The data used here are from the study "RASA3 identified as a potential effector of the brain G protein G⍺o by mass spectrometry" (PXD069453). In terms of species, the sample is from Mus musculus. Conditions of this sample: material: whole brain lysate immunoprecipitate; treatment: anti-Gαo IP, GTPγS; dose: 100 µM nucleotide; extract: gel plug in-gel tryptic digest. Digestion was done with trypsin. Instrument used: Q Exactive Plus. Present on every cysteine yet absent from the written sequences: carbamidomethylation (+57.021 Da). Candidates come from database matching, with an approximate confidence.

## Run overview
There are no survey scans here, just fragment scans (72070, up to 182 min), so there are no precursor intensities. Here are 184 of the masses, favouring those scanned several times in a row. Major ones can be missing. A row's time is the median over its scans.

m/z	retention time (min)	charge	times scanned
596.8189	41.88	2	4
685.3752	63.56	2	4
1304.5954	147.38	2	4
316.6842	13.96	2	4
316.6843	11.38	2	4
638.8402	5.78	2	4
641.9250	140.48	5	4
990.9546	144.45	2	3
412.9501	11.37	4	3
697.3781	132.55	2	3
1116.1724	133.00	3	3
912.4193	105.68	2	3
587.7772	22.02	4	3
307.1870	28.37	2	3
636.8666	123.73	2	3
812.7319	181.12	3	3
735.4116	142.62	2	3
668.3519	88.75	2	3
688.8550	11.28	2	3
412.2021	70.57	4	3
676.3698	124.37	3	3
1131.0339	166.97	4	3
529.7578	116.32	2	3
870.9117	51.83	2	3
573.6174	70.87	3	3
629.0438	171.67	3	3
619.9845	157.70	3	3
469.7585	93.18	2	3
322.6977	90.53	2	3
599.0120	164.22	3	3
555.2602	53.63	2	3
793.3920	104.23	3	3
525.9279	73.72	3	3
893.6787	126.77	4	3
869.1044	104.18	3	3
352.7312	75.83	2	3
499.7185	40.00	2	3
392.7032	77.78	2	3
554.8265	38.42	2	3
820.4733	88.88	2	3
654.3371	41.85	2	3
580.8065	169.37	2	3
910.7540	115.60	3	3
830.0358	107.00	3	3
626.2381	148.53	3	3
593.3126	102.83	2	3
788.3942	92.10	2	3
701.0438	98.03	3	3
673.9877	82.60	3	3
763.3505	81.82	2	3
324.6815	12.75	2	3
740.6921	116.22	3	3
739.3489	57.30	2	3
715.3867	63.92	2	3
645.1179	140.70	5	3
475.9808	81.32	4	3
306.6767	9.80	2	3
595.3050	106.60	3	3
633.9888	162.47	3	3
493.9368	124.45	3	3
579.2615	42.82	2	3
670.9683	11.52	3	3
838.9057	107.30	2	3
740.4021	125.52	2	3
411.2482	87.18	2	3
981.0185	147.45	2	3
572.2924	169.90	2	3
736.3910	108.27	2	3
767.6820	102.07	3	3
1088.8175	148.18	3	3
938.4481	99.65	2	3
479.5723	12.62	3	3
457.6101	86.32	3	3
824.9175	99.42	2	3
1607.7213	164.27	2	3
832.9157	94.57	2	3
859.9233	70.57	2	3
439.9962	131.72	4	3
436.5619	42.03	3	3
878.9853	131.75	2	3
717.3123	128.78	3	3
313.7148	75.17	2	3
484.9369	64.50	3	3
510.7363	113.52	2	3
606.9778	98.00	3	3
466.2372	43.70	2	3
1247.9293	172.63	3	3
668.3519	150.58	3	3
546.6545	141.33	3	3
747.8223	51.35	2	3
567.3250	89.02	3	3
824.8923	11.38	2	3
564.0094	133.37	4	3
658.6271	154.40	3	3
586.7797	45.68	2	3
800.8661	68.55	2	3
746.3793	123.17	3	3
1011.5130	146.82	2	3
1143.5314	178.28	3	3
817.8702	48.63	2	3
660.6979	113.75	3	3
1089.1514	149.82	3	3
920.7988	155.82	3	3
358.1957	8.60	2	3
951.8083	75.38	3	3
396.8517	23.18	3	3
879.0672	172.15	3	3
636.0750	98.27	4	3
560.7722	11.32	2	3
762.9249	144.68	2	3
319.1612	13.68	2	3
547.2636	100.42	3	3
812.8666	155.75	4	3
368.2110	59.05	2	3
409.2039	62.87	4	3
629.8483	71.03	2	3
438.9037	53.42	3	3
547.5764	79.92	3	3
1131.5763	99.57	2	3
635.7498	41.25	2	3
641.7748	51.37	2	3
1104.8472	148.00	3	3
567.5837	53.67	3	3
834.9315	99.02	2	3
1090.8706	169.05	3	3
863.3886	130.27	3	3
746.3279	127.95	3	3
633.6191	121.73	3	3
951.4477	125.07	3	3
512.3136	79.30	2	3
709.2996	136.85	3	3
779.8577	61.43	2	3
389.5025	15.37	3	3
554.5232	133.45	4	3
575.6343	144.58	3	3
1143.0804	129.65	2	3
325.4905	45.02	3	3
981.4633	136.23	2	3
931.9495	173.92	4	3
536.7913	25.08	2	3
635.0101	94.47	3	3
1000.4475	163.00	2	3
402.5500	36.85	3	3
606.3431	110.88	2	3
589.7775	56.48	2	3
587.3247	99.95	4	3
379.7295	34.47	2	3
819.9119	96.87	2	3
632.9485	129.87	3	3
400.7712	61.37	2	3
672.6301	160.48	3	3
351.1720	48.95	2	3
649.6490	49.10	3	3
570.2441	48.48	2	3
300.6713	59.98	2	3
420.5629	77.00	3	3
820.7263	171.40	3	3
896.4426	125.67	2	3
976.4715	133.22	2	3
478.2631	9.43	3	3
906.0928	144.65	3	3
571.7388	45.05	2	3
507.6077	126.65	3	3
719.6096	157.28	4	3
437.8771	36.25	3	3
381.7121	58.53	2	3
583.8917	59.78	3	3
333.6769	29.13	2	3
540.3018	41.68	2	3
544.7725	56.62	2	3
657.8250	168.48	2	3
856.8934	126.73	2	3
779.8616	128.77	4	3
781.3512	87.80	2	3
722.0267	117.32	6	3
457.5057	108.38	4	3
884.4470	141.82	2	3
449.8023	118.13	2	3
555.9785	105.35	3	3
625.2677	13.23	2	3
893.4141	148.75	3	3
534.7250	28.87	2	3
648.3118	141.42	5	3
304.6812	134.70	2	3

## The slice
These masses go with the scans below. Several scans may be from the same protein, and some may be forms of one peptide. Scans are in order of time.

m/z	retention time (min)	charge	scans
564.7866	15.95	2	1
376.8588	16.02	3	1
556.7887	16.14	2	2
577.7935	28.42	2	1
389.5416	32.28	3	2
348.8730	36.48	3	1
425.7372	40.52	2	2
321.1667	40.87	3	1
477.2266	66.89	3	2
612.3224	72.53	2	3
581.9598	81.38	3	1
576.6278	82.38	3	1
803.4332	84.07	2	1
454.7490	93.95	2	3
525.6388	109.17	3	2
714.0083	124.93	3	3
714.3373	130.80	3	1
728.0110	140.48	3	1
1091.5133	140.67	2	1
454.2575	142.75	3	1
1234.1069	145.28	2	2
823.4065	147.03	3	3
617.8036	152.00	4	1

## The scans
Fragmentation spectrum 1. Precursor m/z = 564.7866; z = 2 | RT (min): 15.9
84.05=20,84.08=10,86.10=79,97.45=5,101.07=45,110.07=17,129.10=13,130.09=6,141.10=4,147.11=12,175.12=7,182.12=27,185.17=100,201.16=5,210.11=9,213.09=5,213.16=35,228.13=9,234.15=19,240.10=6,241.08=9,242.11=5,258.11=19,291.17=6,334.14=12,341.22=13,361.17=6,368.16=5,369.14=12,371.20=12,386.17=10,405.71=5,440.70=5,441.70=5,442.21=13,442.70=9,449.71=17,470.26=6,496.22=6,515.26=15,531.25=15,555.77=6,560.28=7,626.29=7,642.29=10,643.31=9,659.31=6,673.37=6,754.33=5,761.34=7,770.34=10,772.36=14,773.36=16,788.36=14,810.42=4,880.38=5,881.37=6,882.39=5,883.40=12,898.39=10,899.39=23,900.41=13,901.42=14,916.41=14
Best hit: LVQEQGSH(+15.99)SK
Confidence: low
Competing matches: n/a
Protein: Myosin-10 (Myh10, Q61879), if the peptide is right
Annotation: 84.05 imm E-H2O; 84.08 imm K-NH3; 86.10 imm L/I; 101.07 imm Q; 110.07 imm H; 129.10 y(1)-H2O; 130.09 y(1)-NH3; 147.11 y(1); 185.17 a(2); 213.16 b(2); 228.13 internal VQ; 234.15 y(2); 240.10 internal QE-H2O; 258.11 internal QE; 341.22 b(3); 386.17 y(7)-NH3²⁺; 449.71 y(8)-H2O²⁺; 470.26 b(4); 531.25 y(5); 642.29 y(6)-NH3; 659.31 y(6); 770.34 y(7)-H2O; 788.36 y(7); 899.39 y(8)-NH3; 916.41 y(8)

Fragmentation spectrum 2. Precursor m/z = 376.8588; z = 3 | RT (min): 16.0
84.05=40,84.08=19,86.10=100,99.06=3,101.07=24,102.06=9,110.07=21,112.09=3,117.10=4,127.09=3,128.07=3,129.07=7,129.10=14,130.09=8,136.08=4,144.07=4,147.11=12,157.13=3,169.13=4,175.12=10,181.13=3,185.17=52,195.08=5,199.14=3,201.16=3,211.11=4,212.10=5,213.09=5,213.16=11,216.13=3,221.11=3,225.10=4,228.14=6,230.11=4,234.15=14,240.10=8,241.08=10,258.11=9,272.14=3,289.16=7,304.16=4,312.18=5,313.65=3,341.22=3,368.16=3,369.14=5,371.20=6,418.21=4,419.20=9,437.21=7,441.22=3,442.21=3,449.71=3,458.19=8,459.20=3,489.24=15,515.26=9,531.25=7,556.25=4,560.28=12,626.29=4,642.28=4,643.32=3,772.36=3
Best hit: no peptide assigned

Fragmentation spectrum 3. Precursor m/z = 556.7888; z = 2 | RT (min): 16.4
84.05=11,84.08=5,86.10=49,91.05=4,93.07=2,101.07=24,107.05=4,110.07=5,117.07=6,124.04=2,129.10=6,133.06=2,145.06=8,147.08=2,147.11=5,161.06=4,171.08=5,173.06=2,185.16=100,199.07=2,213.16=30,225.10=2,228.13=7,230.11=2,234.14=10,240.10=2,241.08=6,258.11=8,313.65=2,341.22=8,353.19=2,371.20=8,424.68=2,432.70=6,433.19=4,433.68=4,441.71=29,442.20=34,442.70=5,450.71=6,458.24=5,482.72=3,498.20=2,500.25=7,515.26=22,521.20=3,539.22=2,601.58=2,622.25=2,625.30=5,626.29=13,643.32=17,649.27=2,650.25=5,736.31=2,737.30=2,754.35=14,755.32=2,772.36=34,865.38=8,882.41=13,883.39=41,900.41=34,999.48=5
Best hit: LVQEQGSHSK
Confidence: very high
Competing matches: n/a
Protein: Myosin-10 (Myh10, Q61879)
Annotation: 84.05 imm E-H2O; 84.08 imm K-NH3; 86.10 imm L/I; 101.07 imm Q; 110.07 imm H; 129.10 y(1)-H2O; 147.11 y(1); 185.16 a(2); 213.16 b(2); 225.10 internal SH; 228.13 internal VQ; 230.11 internal QE-CO; 234.14 y(2); 240.10 internal QE-H2O; 258.11 internal QE; 313.65 y(6)-NH3²⁺; 341.22 b(3); 353.19 y(3)-H2O; 371.20 y(3); 441.71 y(8)-H2O²⁺; 442.20 y(8)-NH3²⁺; 450.71 y(8)²⁺; 458.24 y(4); 500.25 y(9)²⁺; 515.26 y(5); 625.30 y(6)-H2O; 626.29 y(6)-NH3; 643.32 y(6); 754.35 y(7)-H2O; 772.36 y(7); 882.41 y(8)-H2O; 883.39 y(8)-NH3; 900.41 y(8); 999.48 y(9)

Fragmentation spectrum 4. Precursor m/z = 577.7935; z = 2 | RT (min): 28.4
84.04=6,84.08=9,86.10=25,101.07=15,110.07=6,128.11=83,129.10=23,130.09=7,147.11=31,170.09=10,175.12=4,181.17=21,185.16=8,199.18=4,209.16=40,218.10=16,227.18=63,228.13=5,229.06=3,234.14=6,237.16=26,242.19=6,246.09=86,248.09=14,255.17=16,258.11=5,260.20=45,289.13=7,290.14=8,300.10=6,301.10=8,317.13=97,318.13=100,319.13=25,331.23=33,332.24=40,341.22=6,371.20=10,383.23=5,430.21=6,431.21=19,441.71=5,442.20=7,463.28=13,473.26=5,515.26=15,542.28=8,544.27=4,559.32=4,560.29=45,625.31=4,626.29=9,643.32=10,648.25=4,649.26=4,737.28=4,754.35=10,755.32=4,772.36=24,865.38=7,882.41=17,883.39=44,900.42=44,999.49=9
Relative to scan 3, this peptide measures about 42.01 Da heavier. Recurring here: scan 3's y(1), y(2), y(3), y(5), y(6), y(7), y(8) and y(9). Shifted by that mass: that scan's b(2) to 255.17, b(3) to 383.23.
Best hit: (+42.01)-LVQEQGSHSK
Confidence: moderate
Competing matches: n/a
Protein: Myosin-10 (Myh10, Q61879), if the peptide is right
Annotation: 84.04 imm E-H2O; 84.08 imm K-NH3; 86.10 imm L/I; 101.07 imm Q; 110.07 imm H; 128.11 a(1); 129.10 y(1)-H2O; 130.09 y(1)-NH3; 147.11 y(1); 227.18 a(2); 234.14 y(2); 237.16 b(2)-H2O; 255.17 b(2); 371.20 y(3); 383.23 b(3); 441.71 y(8)-H2O²⁺; 442.20 y(8)-NH3²⁺; 515.26 y(5); 625.31 y(6)-H2O; 626.29 y(6)-NH3; 643.32 y(6); 754.35 y(7)-H2O; 772.36 y(7); 882.41 y(8)-H2O; 883.39 y(8)-NH3; 900.42 y(8); 999.49 y(9)

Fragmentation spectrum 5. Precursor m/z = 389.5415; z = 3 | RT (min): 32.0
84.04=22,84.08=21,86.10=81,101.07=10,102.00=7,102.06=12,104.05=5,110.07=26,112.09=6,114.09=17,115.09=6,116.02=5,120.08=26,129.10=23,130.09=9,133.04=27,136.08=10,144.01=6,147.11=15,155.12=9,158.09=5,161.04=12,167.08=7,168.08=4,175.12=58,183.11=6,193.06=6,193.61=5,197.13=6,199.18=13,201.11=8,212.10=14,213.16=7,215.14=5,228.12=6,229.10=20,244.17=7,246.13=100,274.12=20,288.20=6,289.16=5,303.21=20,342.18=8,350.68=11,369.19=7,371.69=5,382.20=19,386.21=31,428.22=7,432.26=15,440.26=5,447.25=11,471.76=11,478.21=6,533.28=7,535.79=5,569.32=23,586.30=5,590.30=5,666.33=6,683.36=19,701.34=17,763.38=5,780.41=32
Best hit: CIIPNHEKR
Confidence: very high
Competing matches: n/a
Protein: Myosin-10 (Myh10, Q61879) (or a close relative)
Annotation: 84.04 imm E-H2O; 84.08 imm K-NH3; 86.10 imm L/I; 102.06 imm E; 110.07 imm H; 112.09 imm R-NH3; 133.04 a(1); 158.09 y(1)-NH3; 175.12 y(1); 212.10 internal PN; 246.13 a(2); 274.12 b(2); 303.21 y(2); 342.18 y(5)²⁺; 369.19 b(3)-H2O; 382.20 y(6)-NH3²⁺; 432.26 y(3); 447.25 y(7)²⁺; 478.21 internal PNHE; 569.32 y(4); 666.33 y(5)-NH3; 683.36 y(5); 763.38 y(6)-NH3; 780.41 y(6)

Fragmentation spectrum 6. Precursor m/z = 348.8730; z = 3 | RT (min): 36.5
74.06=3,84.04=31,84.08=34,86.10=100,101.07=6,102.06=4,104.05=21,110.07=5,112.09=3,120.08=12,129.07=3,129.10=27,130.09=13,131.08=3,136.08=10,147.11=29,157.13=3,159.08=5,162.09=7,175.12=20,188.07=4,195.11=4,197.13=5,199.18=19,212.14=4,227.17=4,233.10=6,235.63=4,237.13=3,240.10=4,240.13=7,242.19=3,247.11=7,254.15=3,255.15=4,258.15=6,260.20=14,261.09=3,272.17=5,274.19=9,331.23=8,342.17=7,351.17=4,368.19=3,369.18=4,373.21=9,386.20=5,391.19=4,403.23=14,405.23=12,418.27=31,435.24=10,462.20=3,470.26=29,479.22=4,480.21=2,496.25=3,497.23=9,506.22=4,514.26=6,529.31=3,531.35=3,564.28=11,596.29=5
Best hit: KQ(+0.98)QQLSALK
Confidence: high
Competing matches: KQQ(+0.98)QLSALK - very low
These differ only in where the modification sits.
Protein: Myosin-10 (Myh10, Q61879)
Annotation (top candidate): 74.06 y(1)²⁺; 84.04 imm Q-NH3; 84.08 imm K-NH3; 86.10 imm L/I; 101.07 imm Q; 129.10 y(1)-H2O; 130.09 y(1)-NH3; 147.11 y(1); 240.13 b(2)-H2O; 242.19 y(2)-H2O; 258.15 b(2); 260.20 y(2); 331.23 y(3); 368.19 b(3)-H2O; 369.18 b(3)-NH3; 386.20 b(3); 418.27 y(4); 496.25 b(4)-H2O; 497.23 b(4)-NH3; 514.26 b(4); 531.35 y(5)

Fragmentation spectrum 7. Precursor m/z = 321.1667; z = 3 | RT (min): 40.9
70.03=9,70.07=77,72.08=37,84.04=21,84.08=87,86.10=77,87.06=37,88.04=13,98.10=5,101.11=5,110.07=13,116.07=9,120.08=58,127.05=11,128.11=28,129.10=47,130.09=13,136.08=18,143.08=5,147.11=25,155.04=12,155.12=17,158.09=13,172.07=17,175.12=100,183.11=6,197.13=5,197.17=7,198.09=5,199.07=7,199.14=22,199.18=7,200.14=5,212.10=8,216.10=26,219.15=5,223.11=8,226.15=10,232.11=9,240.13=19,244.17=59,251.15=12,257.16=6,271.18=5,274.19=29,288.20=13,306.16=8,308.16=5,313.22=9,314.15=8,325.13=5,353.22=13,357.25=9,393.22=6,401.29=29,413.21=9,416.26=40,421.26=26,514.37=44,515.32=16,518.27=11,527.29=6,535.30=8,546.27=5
Best hit: NTNPNFVR
Confidence: very high
Competing matches: n/a
Protein: Myosin-10 (Myh10, Q61879) (or a close relative)
Annotation: 70.07 imm P; 72.08 imm V; 87.06 a(1); 120.08 imm F; 158.09 y(1)-NH3; 175.12 y(1); 198.09 b(2)-H2O; 199.07 b(2)-NH3; 216.10 b(2); 257.16 y(2)-NH3; 274.19 y(2); 308.16 y(5)-NH3²⁺; 421.26 y(3); 518.27 y(4)-NH3; 535.30 y(4)

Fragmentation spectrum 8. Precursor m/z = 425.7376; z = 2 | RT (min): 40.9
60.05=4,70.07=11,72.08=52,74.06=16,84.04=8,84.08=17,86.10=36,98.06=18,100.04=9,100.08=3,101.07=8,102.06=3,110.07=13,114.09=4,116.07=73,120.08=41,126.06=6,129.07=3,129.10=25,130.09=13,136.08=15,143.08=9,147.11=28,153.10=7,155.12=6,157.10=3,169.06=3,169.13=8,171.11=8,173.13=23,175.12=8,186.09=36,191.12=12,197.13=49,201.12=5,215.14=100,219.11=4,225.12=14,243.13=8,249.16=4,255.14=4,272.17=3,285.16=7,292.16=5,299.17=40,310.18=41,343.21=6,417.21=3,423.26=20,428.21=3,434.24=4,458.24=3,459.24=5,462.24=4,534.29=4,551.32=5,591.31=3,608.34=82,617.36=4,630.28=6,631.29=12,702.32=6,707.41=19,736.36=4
Best hit: (+42.01)-TVGQLYK
Confidence: high
Competing matches: n/a
Protein: Myosin-10 (Myh10, Q61879) (or a close relative)
Annotation: 72.08 imm V; 74.06 imm T; 84.04 imm Q-NH3; 84.08 imm K-NH3; 86.10 imm L/I; 101.07 imm Q; 116.07 a(1); 129.10 y(1)-H2O; 130.09 y(1)-NH3; 136.08 imm Y; 147.11 y(1); 157.10 internal VG; 186.09 internal GQ; 215.14 a(2); 225.12 b(2)-H2O; 243.13 b(2); 285.16 internal VGQ; 292.16 y(2)-H2O; 299.17 internal GQL; 310.18 y(2); 423.26 y(3); 428.21 b(4); 462.24 internal GQLY; 534.29 y(4)-NH3; 551.32 y(4); 591.31 y(5)-NH3; 608.34 y(5); 707.41 y(6)

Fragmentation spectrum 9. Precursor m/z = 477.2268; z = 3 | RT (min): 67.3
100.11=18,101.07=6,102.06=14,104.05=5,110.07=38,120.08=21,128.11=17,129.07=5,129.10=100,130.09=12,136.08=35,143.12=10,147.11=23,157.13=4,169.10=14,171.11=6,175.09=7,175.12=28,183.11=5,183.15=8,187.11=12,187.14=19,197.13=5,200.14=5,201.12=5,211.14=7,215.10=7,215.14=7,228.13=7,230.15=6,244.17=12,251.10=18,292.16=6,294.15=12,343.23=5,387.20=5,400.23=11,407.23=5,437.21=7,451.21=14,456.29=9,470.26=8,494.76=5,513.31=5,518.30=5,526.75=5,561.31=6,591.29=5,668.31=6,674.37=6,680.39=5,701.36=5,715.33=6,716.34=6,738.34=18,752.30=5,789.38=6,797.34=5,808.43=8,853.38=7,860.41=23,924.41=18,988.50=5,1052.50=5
Best hit: VDYKADEW(+15.99)LM(+15.99)K
Confidence: moderate
Competing matches: n/a
Protein: Myosin-10 (Myh10, Q61879) (or a close relative), if the peptide is right
Annotation: 102.06 imm E; 104.05 imm M; 129.10 y(1)-H2O; 130.09 y(1)-NH3; 136.08 imm Y; 147.11 y(1); 187.11 a(2); 215.10 b(2); 230.15 y(2)-CH4SO; 294.15 y(2); 343.23 y(3)-CH4SO; 407.23 y(3); 494.76 y(8)-CH4SO²⁺; 526.75 y(8)²⁺; 591.29 y(4)-H2O; 738.34 y(5); 789.38 y(6)-CH4SO; 853.38 y(6); 860.41 y(7)-CH4SO; 924.41 y(7); 988.50 y(8)-CH4SO; 1052.50 y(8)

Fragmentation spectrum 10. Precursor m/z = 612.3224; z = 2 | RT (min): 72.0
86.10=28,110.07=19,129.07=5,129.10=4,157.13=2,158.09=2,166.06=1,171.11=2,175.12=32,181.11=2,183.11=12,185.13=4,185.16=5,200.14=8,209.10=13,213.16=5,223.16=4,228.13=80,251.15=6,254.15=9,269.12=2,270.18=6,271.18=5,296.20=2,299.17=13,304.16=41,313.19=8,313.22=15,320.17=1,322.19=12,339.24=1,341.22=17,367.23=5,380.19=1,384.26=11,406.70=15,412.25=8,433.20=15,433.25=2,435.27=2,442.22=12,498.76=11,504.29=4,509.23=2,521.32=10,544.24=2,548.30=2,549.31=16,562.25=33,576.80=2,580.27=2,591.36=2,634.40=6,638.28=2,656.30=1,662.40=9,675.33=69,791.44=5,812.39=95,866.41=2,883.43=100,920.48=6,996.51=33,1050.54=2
Best hit: AGVLAHLEEER
Confidence: very high
Competing matches: n/a
Protein: Myosin-10 (Myh10, Q61879) (or a close relative)
Annotation: 86.10 imm L/I; 110.07 imm H; 129.07 b(2); 157.13 internal LA-CO; 158.09 y(1)-NH3; 175.12 y(1); 181.11 internal AH-CO; 185.13 internal LA; 185.16 internal VL-CO; 200.14 a(3); 209.10 internal AH; 213.16 internal VL; 223.16 internal HL-CO; 228.13 b(3); 251.15 internal HL; 270.18 internal GVL; 304.16 y(2); 313.22 a(4); 322.19 internal LAH; 341.22 b(4); 380.19 internal HLE; 384.26 a(5); 406.70 y(6)²⁺; 412.25 b(5); 433.20 y(3); 435.27 internal LAHL; 442.22 y(7)²⁺; 498.76 y(8)²⁺; 509.23 internal HLEE; 521.32 a(6); 544.24 y(4)-H2O; 548.30 y(9)²⁺; 549.31 b(6); 562.25 y(4); 576.80 y(10)²⁺; 634.40 a(7); 662.40 b(7); 675.33 y(5); 791.44 b(8); 812.39 y(6); 883.43 y(7); 920.48 b(9); 996.51 y(8)

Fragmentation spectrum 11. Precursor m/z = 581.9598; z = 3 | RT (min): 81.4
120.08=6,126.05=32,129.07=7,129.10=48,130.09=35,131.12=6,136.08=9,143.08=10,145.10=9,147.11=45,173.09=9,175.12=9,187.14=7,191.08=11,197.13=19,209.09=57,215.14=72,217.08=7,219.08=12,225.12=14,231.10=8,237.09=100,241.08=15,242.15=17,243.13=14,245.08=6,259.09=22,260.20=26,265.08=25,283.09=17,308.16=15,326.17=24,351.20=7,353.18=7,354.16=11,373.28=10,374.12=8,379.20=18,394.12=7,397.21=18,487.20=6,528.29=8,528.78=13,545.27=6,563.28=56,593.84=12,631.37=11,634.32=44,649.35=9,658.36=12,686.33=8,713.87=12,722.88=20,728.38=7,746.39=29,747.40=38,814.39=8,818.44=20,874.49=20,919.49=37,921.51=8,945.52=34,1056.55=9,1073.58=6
Best hit: (+42.01)-QEEELQAKDEELLK
Confidence: moderate
Competing matches: n/a
Protein: Myosin-10 (Myh10, Q61879), if the peptide is right
Annotation: 129.10 y(1)-H2O; 130.09 y(1)-NH3; 143.08 a(1); 147.11 y(1); 187.14 y(3)²⁺; 260.20 y(2); 283.09 b(2)-NH3; 373.28 y(3); 374.12 internal DEE; 487.20 internal DEEL; 528.29 y(9)-H2O²⁺; 528.78 y(9)-NH3²⁺; 593.84 y(10)²⁺; 631.37 y(5); 649.35 y(11)-H2O²⁺; 658.36 y(11)²⁺; 713.87 y(12)-H2O²⁺; 722.88 y(12)²⁺; 728.38 y(6)-H2O; 746.39 y(6); 874.49 y(7); 945.52 y(8); 1056.55 y(9)-NH3; 1073.58 y(9)

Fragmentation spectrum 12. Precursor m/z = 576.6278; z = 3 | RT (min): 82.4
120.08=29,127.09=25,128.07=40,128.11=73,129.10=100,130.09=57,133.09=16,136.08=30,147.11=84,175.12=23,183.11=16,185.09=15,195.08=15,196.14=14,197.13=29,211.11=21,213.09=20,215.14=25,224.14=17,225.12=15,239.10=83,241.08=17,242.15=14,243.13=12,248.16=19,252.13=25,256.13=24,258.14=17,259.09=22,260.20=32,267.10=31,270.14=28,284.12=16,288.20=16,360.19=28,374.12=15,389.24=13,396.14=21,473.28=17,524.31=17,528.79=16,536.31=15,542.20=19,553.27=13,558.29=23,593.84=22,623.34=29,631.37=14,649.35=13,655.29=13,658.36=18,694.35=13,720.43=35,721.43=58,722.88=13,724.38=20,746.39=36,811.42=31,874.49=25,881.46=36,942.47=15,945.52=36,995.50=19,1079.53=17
Best hit: (+26.02)-QEEELQAKDEELLK
Confidence: high
Competing matches: n/a
Protein: Myosin-10 (Myh10, Q61879)
Annotation: 127.09 a(1); 129.10 y(1)-H2O; 130.09 y(1)-NH3; 147.11 y(1); 256.13 a(2); 260.20 y(2); 267.10 b(2)-NH3; 284.12 b(2); 374.12 internal DEE; 396.14 b(3)-NH3; 528.79 y(9)-NH3²⁺; 542.20 b(4); 593.84 y(10)²⁺; 631.37 y(5); 649.35 y(11)-H2O²⁺; 655.29 b(5); 658.36 y(11)²⁺; 722.88 y(12)²⁺; 746.39 y(6); 874.49 y(7); 945.52 y(8)

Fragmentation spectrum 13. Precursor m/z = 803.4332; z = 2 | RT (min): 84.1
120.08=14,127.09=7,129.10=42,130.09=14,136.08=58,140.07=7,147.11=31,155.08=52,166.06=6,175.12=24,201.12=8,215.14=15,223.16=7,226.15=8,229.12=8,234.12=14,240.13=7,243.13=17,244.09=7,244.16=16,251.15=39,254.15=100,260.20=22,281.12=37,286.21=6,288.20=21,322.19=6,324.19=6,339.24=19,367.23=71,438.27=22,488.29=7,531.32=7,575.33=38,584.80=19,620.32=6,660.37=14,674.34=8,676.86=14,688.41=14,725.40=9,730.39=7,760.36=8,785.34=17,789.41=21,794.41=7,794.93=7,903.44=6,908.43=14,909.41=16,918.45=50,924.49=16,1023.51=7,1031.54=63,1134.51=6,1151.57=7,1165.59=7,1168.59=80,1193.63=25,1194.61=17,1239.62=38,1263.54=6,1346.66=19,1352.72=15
Best hit: (+26.02)-AGVLAHLEEERDLK
Confidence: high
Competing matches: n/a
Protein: Myosin-10 (Myh10, Q61879) (or a close relative)
Annotation: 127.09 a(2); 129.10 y(1)-H2O; 130.09 y(1)-NH3; 147.11 y(1); 155.08 b(2); 201.12 internal DL-CO; 215.14 internal LE-CO; 223.16 internal HL-CO; 226.15 a(3); 229.12 internal DL; 243.13 internal LE; 251.15 internal HL; 254.15 b(3); 260.20 y(2); 322.19 internal LAH; 339.24 a(4); 367.23 b(4); 438.27 b(5); 531.32 y(4); 575.33 b(6); 584.80 y(9)²⁺; 620.32 y(10)²⁺; 660.37 y(5); 676.86 y(11)²⁺; 688.41 b(7); 789.41 y(6); 918.45 y(7); 1031.54 y(8); 1151.57 y(9)-NH3; 1168.59 y(9); 1239.62 y(10); 1346.66 b(12); 1352.72 y(11)

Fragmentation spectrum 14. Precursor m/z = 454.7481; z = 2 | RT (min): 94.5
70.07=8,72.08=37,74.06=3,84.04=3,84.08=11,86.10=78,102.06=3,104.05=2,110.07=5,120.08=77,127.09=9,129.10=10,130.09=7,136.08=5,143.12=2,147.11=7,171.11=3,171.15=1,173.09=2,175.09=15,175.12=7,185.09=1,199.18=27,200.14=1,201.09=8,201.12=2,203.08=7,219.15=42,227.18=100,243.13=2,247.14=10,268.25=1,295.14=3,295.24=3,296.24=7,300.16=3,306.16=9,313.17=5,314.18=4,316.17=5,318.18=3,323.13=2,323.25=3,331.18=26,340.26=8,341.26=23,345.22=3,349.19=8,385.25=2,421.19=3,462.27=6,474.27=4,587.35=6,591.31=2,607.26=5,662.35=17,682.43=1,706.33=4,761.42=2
Best hit: FVAELW(+15.99)K
Confidence: moderate
Competing matches: n/a
Protein: Myosin-10 (Myh10, Q61879), if the peptide is right
Annotation: 72.08 imm V; 84.04 imm E-H2O; 84.08 imm K-NH3; 86.10 imm L/I; 102.06 imm E; 120.08 imm F; 129.10 y(1)-H2O; 130.09 y(1)-NH3; 143.12 internal VA-CO; 147.11 y(1); 171.11 internal VA; 173.09 internal AE-CO; 201.09 internal AE; 219.15 a(2); 243.13 internal EL; 247.14 b(2); 300.16 internal VAE; 316.17 internal LW(+15.99); 318.18 b(3); 331.18 y(2)-H2O; 349.19 y(2); 462.27 y(3); 591.31 y(4); 662.35 y(5); 761.42 y(6)

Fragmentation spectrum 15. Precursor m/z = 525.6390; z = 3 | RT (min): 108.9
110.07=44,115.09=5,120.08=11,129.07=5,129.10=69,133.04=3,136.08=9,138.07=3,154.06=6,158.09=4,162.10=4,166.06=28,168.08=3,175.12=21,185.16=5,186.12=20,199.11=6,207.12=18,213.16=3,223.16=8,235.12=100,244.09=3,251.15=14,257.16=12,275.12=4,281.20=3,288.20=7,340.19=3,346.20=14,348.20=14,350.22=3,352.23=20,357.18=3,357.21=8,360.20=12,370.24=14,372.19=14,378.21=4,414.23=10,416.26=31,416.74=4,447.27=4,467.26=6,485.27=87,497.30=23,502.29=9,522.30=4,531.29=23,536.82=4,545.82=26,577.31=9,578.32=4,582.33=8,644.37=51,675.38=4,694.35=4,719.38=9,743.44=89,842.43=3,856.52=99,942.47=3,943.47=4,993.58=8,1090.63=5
Best hit: AGKLDPHLVLDQLR
Confidence: very high
Competing matches: n/a
Protein: Myosin-10 (Myh10, Q61879) (or a close relative)
Annotation: 110.07 imm H; 120.08 b(3)-H2O²⁺; 129.07 b(2); 158.09 y(1)-NH3; 175.12 y(1); 185.16 internal LV-CO; 186.12 internal GK; 207.12 internal PH-CO; 213.16 internal LV; 223.16 internal HL-CO; 235.12 internal PH; 244.09 internal DQ; 251.15 internal HL; 257.16 b(3); 288.20 y(2); 348.20 internal PHL; 350.22 internal HLV; 352.23 b(4)-H2O; 357.18 internal LDQ; 357.21 internal KLD; 360.20 b(7)²⁺; 370.24 b(4); 414.23 internal GKLD; 416.26 y(3); 416.74 b(8)²⁺; 447.27 internal PHLV; 467.26 b(5)-H2O; 485.27 b(5); 497.30 y(8)²⁺; 531.29 y(4); 536.82 y(9)-H2O²⁺; 545.82 y(9)²⁺; 582.33 b(6); 644.37 y(5); 675.38 internal PHLVLD; 719.38 b(7); 743.44 y(6); 856.52 y(7); 993.58 y(8); 1090.63 y(9)

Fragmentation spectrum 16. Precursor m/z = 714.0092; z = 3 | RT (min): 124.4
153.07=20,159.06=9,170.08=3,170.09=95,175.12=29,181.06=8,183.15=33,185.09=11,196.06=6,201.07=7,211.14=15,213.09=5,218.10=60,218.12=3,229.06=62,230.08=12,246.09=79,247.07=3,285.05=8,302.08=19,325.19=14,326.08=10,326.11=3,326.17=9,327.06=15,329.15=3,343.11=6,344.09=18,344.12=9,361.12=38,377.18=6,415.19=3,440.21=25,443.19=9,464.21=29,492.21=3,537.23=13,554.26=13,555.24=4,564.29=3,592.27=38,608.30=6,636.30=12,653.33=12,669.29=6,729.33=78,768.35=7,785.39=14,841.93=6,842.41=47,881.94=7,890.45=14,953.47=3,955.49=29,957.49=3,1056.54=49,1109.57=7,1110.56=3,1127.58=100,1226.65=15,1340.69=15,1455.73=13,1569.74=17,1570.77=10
Best hit: NMDPLNDNVATLLHQSSDR
Confidence: very high
Competing matches: n/a
Protein: Myosin-10 (Myh10, Q61879)
Annotation: 175.12 y(1); 183.15 internal PL-CO; 185.09 internal DP-CO; 211.14 internal PL; 213.09 internal DP; 218.10 a(2); 229.06 b(2)-NH3; 230.08 internal ND; 246.09 b(2); 247.07 internal MD; 325.19 internal PLN; 326.17 internal DPL; 329.15 internal DNV; 343.11 b(3)-H2O; 344.12 internal NDN; 361.12 b(3); 377.18 y(3); 440.21 internal DPLN; 443.19 internal NDNV; 464.21 y(4); 554.26 internal PLNDN; 564.29 y(10)²⁺; 592.27 y(5); 653.33 internal PLNDNV; 729.33 y(6); 785.39 y(14)²⁺; 841.93 y(15)²⁺; 842.41 y(7); 881.94 y(16)-NH3²⁺; 890.45 y(16)²⁺; 955.49 y(8); 1056.54 y(9); 1109.57 y(10)-H2O; 1110.56 y(10)-NH3; 1127.58 y(10); 1226.65 y(11); 1340.69 y(12); 1455.73 y(13)

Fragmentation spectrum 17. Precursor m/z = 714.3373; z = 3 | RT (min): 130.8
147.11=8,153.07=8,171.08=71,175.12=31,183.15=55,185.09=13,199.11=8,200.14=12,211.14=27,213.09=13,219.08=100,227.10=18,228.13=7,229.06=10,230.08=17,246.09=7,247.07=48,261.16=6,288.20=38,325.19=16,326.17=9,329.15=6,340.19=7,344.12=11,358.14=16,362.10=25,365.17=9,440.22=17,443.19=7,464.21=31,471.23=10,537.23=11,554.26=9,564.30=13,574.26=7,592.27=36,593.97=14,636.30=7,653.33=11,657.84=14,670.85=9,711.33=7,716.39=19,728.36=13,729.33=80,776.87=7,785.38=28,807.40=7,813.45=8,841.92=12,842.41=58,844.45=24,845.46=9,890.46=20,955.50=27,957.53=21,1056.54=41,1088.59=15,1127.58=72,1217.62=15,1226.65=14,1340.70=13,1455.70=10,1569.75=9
Compared with scan 16, the neutral mass is about 0.98 Da heavier. The peaks in common include that scan's y(9), y(10), y(10)²⁺, y(11), y(12), y(14)²⁺, y(15)²⁺ and y(16)²⁺. Moved by the same mass: that scan's b(2) to 247.07, b(3) to 362.10.
Best hit: N(+0.98)MDPLNDNVATLLHQSSDR
Confidence: high
Competing matches: n/a
Protein: Myosin-10 (Myh10, Q61879)
Annotation: 175.12 y(1); 183.15 internal PL-CO; 185.09 internal DP-CO; 200.14 internal LN-CO; 211.14 internal PL; 213.09 internal DP; 219.08 a(2); 228.13 internal LN; 229.06 b(2)-H2O; 230.08 internal ND; 247.07 b(2); 325.19 internal PLN; 326.17 internal DPL; 329.15 internal DNV; 362.10 b(3); 365.17 y(6)²⁺; 440.22 internal DPLN; 443.19 internal NDNV; 464.21 y(4); 554.26 internal PLNDN; 564.30 y(10)²⁺; 574.26 y(5)-H2O; 592.27 y(5); 593.97 y(16)³⁺; 653.33 internal PLNDNV; 670.85 y(12)²⁺; 728.36 y(13)²⁺; 729.33 y(6); 776.87 y(14)-NH3²⁺; 785.38 y(14)²⁺; 841.92 y(15)²⁺; 842.41 y(7); 890.46 y(16)²⁺; 955.50 y(8); 1056.54 y(9); 1127.58 y(10); 1226.65 y(11); 1340.70 y(12); 1569.75 y(14)

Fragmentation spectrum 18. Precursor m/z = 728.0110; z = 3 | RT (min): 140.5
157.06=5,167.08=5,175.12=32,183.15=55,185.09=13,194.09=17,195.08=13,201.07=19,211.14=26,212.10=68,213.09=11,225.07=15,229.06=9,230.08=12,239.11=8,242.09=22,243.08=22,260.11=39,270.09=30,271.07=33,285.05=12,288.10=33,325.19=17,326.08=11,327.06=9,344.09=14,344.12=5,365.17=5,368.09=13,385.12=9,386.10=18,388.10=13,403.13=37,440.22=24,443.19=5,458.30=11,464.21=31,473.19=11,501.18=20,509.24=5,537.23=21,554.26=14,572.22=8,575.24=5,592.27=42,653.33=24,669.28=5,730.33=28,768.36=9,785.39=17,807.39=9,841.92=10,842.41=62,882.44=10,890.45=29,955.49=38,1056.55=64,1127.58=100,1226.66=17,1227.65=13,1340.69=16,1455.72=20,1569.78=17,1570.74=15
Against scan 16, this peptide measures about 42.01 Da heavier. Shared peaks include scan 16's y(9), y(10), y(11), y(12), y(13), y(14)²⁺, y(15)²⁺ and y(16)²⁺. Moved by the same mass: that scan's b(2) to 288.10, b(3) to 403.13.
Best hit: (+42.01)-NMDPLNDNVATLLHQSSDR
Confidence: moderate
Competing matches: n/a
Protein: Myosin-10 (Myh10, Q61879), if the peptide is right
Annotation: 157.06 b(1); 175.12 y(1); 183.15 internal PL-CO; 185.09 internal DP-CO; 211.14 internal PL; 213.09 internal DP; 230.08 internal ND; 260.11 a(2); 270.09 b(2)-H2O; 271.07 b(2)-NH3; 288.10 b(2); 325.19 internal PLN; 344.12 internal MDP; 365.17 y(6)²⁺; 385.12 b(3)-H2O; 386.10 b(3)-NH3; 403.13 b(3); 440.22 internal DPLN; 443.19 internal NDNV; 464.21 y(4); 554.26 internal PLNDN; 575.24 y(5)-NH3; 592.27 y(5); 653.33 internal PLNDNV; 785.39 y(14)²⁺; 841.92 y(15)²⁺; 842.41 y(7); 890.45 y(16)²⁺; 955.49 y(8); 1056.55 y(9); 1127.58 y(10); 1226.66 y(11); 1340.69 y(12); 1455.72 y(13); 1569.78 y(14)

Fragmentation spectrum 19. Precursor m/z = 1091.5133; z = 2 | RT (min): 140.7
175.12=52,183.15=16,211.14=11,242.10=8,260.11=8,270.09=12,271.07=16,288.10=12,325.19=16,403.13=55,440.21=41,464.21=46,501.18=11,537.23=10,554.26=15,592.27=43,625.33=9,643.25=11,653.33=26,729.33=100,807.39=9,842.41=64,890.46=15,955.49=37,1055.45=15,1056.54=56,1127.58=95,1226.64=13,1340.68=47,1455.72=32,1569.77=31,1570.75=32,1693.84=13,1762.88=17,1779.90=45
Relative to scan 16, this peptide measures about 42.01 Da heavier. Recurring here: that scan's y(7), y(8), y(9), y(10), y(11), y(12), y(13) and y(16)²⁺. Moved by the same mass: that scan's b(2) to 288.10, b(3) to 403.13.
Best hit: (+26.02)-NM(+15.99)DPLNDNVATLLHQSSDR
Confidence: high
Competing matches: n/a
Protein: Myosin-10 (Myh10, Q61879)
Annotation: 175.12 y(1); 183.15 internal PL-CO; 211.14 internal PL; 260.11 a(2); 270.09 b(2)-H2O; 271.07 b(2)-NH3; 288.10 b(2); 325.19 internal PLN; 403.13 b(3); 440.21 internal DPLN; 464.21 y(4); 554.26 internal PLNDN; 592.27 y(5); 729.33 y(6); 842.41 y(7); 890.46 y(16)²⁺; 955.49 y(8); 1055.45 b(9); 1056.54 y(9); 1127.58 y(10); 1226.64 y(11); 1340.68 y(12); 1455.72 y(13); 1569.77 y(14); 1762.88 y(16)-NH3; 1779.90 y(16)

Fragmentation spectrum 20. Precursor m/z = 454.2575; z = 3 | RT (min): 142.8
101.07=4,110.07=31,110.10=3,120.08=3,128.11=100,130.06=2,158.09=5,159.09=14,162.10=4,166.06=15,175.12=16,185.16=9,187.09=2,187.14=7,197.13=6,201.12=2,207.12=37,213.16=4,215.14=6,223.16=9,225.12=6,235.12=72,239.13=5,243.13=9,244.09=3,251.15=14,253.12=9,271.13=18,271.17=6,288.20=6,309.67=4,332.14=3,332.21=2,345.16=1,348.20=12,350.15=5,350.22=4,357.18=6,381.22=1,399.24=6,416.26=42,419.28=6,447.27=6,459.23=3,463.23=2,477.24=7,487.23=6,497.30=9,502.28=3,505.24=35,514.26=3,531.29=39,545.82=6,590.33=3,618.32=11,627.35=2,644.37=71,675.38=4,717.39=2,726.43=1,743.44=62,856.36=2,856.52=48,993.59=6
Relative to scan 15, the neutral mass is about 214.14 Da lighter. The peaks in common include scan 15's y(3), y(4), y(5), y(6), y(7), y(8), y(8)²⁺ and y(9)²⁺. Shifted by that mass, divided by the ion's charge: scan 15's b(5) to 271.13 (b(2) here), b(7) to 505.24 (b(4) here), b(7)²⁺ to 253.12 (b(4)²⁺ here), b(8)²⁺ to 309.67 (b(5)²⁺ here).
Best hit: (+42.01)-LDPHLVLDQLR
Confidence: high
Competing matches: n/a
Protein: Myosin-10 (Myh10, Q61879) (or a close relative)
Annotation: 101.07 imm Q; 110.07 imm H; 128.11 a(1); 158.09 y(1)-NH3; 175.12 y(1); 185.16 internal LV-CO; 207.12 internal PH-CO; 213.16 internal LV; 223.16 internal HL-CO; 235.12 internal PH; 243.13 a(2); 244.09 internal DQ; 251.15 internal HL; 253.12 b(4)²⁺; 271.13 b(2); 271.17 y(2)-NH3; 288.20 y(2); 309.67 b(5)²⁺; 348.20 internal PHL; 350.15 internal DPH; 350.22 internal HLV; 357.18 internal LDQ; 399.24 y(3)-NH3; 416.26 y(3); 447.27 internal PHLV; 463.23 internal DPHL; 477.24 a(4); 487.23 b(4)-H2O; 497.30 y(8)²⁺; 505.24 b(4); 514.26 y(4)-NH3; 531.29 y(4); 545.82 y(9)²⁺; 590.33 a(5); 618.32 b(5); 627.35 y(5)-NH3; 644.37 y(5); 675.38 internal PHLVLD; 717.39 b(6); 743.44 y(6); 856.52 y(7); 993.59 y(8)

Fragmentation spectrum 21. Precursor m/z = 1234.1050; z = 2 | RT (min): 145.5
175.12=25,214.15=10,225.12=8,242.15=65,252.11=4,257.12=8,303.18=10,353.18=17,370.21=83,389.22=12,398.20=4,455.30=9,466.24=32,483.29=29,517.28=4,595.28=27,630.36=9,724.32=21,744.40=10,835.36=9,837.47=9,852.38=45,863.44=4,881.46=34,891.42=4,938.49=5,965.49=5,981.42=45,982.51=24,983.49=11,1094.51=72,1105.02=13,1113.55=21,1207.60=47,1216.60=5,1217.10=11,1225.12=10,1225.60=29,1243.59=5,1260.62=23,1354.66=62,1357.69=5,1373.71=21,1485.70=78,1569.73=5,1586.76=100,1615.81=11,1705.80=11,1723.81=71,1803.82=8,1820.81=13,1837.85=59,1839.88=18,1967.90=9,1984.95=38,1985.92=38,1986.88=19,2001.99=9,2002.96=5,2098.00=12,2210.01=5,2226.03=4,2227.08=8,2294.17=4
Best hit: LQQLFNHTMFILEQEEYQR
Confidence: very high
Competing matches: n/a
Protein: Myosin-10 (Myh10, Q61879) (or a close relative)
Annotation: 175.12 y(1); 214.15 a(2); 225.12 b(2)-NH3; 242.15 b(2); 252.11 internal NH; 257.12 internal QQ; 303.18 y(2); 353.18 b(3)-NH3; 370.21 b(3); 389.22 internal QLF; 455.30 a(4); 466.24 y(3); 483.29 b(4); 517.28 internal QQLF; 595.28 y(4); 630.36 b(5); 724.32 y(5); 744.40 b(6); 835.36 y(6)-NH3; 852.38 y(6); 881.46 b(7); 965.49 b(8)-NH3; 981.42 y(7); 982.51 b(8); 1094.51 y(8); 1105.02 y(17)-NH3²⁺; 1113.55 b(9); 1207.60 y(9); 1225.60 p-NH3²⁺; 1243.59 b(10)-NH3; 1260.62 b(10); 1354.66 y(10); 1373.71 b(11); 1485.70 y(11); 1569.73 y(12)-NH3; 1586.76 y(12); 1705.80 y(13)-H2O; 1723.81 y(13); 1837.85 y(14); 1967.90 y(15)-NH3; 2098.00 y(16)

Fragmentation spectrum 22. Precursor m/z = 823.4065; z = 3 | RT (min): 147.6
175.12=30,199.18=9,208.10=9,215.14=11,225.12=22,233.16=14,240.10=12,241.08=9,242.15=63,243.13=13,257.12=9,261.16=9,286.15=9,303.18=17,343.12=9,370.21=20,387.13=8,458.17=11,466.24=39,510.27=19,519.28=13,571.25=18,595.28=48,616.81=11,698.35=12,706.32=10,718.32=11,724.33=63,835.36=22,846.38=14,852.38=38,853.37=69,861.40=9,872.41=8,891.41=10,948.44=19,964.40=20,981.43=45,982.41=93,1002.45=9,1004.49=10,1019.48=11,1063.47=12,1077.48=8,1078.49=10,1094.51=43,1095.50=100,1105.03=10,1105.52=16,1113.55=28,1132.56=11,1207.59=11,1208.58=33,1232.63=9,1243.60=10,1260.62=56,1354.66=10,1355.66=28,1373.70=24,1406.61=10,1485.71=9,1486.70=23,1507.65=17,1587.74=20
Best hit: LQQLFNHTMFILEQEEYQR as its M+1 isotope
Confidence: moderate
Competing matches: LQQLFNHTMFILEQ(+0.98)EEYQR - very low
The 1 Da shift has two readings: isotope or deamidation.
Protein: Myosin-10 (Myh10, Q61879) (or a close relative)
Annotation (top candidate): 175.12 y(1); 215.14 internal LE-CO; 225.12 b(2)-NH3; 233.16 internal LF-CO; 242.15 b(2); 243.13 internal LE; 257.12 internal QQ; 261.16 internal LF; 286.15 y(2)-NH3; 303.18 y(2); 370.21 b(3); 466.24 y(3); 595.28 y(4); 706.32 y(5)-H2O; 724.33 y(5); 835.36 y(6)-NH3; 852.38 y(6); 964.40 y(7)-NH3; 981.43 y(7); 1077.48 y(8)-NH3; 1078.49 y(8)-NH3 13C; 1094.51 y(8); 1105.03 y(17)-NH3²⁺; 1105.52 y(17)-NH3²⁺ 13C; 1113.55 b(9); 1207.59 y(9); 1232.63 a(10); 1243.60 b(10)-NH3; 1260.62 b(10); 1354.66 y(10); 1373.70 b(11); 1485.71 y(11); 1486.70 y(11) 13C

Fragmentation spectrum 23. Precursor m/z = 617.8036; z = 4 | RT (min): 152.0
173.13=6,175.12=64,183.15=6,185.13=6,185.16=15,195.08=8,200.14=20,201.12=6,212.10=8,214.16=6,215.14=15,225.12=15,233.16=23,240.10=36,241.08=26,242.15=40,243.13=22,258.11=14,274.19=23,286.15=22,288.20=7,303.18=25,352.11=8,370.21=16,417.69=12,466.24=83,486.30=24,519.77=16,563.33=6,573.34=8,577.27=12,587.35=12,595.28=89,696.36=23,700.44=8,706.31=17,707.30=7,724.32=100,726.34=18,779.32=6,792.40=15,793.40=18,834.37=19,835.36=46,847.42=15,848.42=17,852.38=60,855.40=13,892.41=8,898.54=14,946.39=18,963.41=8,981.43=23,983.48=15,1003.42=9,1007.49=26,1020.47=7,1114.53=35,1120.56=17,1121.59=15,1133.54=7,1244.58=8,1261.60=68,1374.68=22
Compared with scan 21, this peptide measures about 0.99 Da heavier. The peaks in common include that scan's b(3), y(1), y(2), y(3), y(4), y(5), y(6) and y(7). Shifted by that mass: that scan's b(9) to 1114.53, b(10) to 1261.60, b(11) to 1374.68.
Best hit: LQQLFN(+0.98)HTMFILEQEEYQR
Confidence: high
Competing matches: n/a
Protein: Myosin-10 (Myh10, Q61879) (or a close relative)
Annotation: 175.12 y(1); 214.16 a(2); 215.14 internal LE-CO; 225.12 b(2)-NH3; 240.10 internal EQ-H2O; 242.15 b(2); 243.13 internal LE; 258.11 internal EQ; 286.15 y(2)-NH3; 303.18 y(2); 370.21 b(3); 417.69 y(6)-H2O²⁺; 466.24 y(3); 577.27 y(4)-H2O; 595.28 y(4); 706.31 y(5)-H2O; 707.30 y(5)-NH3; 724.32 y(5); 834.37 y(6)-H2O; 835.36 y(6)-NH3; 852.38 y(6); 963.41 y(7)-H2O; 981.43 y(7); 1114.53 b(9); 1244.58 b(10)-NH3; 1261.60 b(10); 1374.68 b(11)

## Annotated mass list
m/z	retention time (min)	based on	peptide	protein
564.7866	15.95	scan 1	LVQEQGSH(+15.99)SK (only a guess)	Myh10, if the peptide is right
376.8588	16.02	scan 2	unknown	-
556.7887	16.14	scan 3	LVQEQGSHSK	Myh10
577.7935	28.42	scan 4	(+42.01)-LVQEQGSHSK (uncertain)	Myh10, if the peptide is right
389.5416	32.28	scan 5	CIIPNHEKR	Myh10 (or a close relative)
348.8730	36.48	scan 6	KQ(+0.98)QQLSALK (site uncertain)	Myh10
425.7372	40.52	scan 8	(+42.01)-TVGQLYK	Myh10 (or a close relative)
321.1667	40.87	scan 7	NTNPNFVR	Myh10 (or a close relative)
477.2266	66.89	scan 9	VDYKADEW(+15.99)LM(+15.99)K (uncertain)	Myh10 (or a close relative), if the peptide is right
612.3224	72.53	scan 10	AGVLAHLEEER	Myh10 (or a close relative)
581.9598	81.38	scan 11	(+42.01)-QEEELQAKDEELLK (uncertain)	Myh10, if the peptide is right
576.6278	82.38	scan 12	(+26.02)-QEEELQAKDEELLK	Myh10
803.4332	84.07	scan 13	(+26.02)-AGVLAHLEEERDLK	Myh10 (or a close relative)
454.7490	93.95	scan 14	FVAELW(+15.99)K (uncertain)	Myh10, if the peptide is right
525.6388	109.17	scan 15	AGKLDPHLVLDQLR	Myh10 (or a close relative)
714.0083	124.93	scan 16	NMDPLNDNVATLLHQSSDR	Myh10
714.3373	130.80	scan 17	N(+0.98)MDPLNDNVATLLHQSSDR	Myh10
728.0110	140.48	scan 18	(+42.01)-NMDPLNDNVATLLHQSSDR (uncertain)	Myh10, if the peptide is right
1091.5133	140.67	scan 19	(+26.02)-NM(+15.99)DPLNDNVATLLHQSSDR	Myh10
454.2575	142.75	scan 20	(+42.01)-LDPHLVLDQLR	Myh10 (or a close relative)
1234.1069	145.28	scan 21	LQQLFNHTMFILEQEEYQR	Myh10 (or a close relative)
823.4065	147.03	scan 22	LQQLFNHTMFILEQEEYQR as its M+1 isotope (uncertain)	Myh10 (or a close relative)
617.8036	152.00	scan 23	LQQLFN(+0.98)HTMFILEQEEYQR	Myh10 (or a close relative)

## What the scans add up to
- Scans 3, 5, 6, 7, 8, 10, 12, 13, 15, 16, 17, 19, 20, 21, 22 and 23: 12 peptides of Myosin-10 (Myh10, Q61879). These scans cover residues 483-501, 553-562, 595-613, 652-658, 670-700, 772-785, 809-817 and 850-863 of its 1976 residues. 8 of the peptides could also come from a close relative. Scans 1, 4, 9, 11, 14 and 18 may belong here too.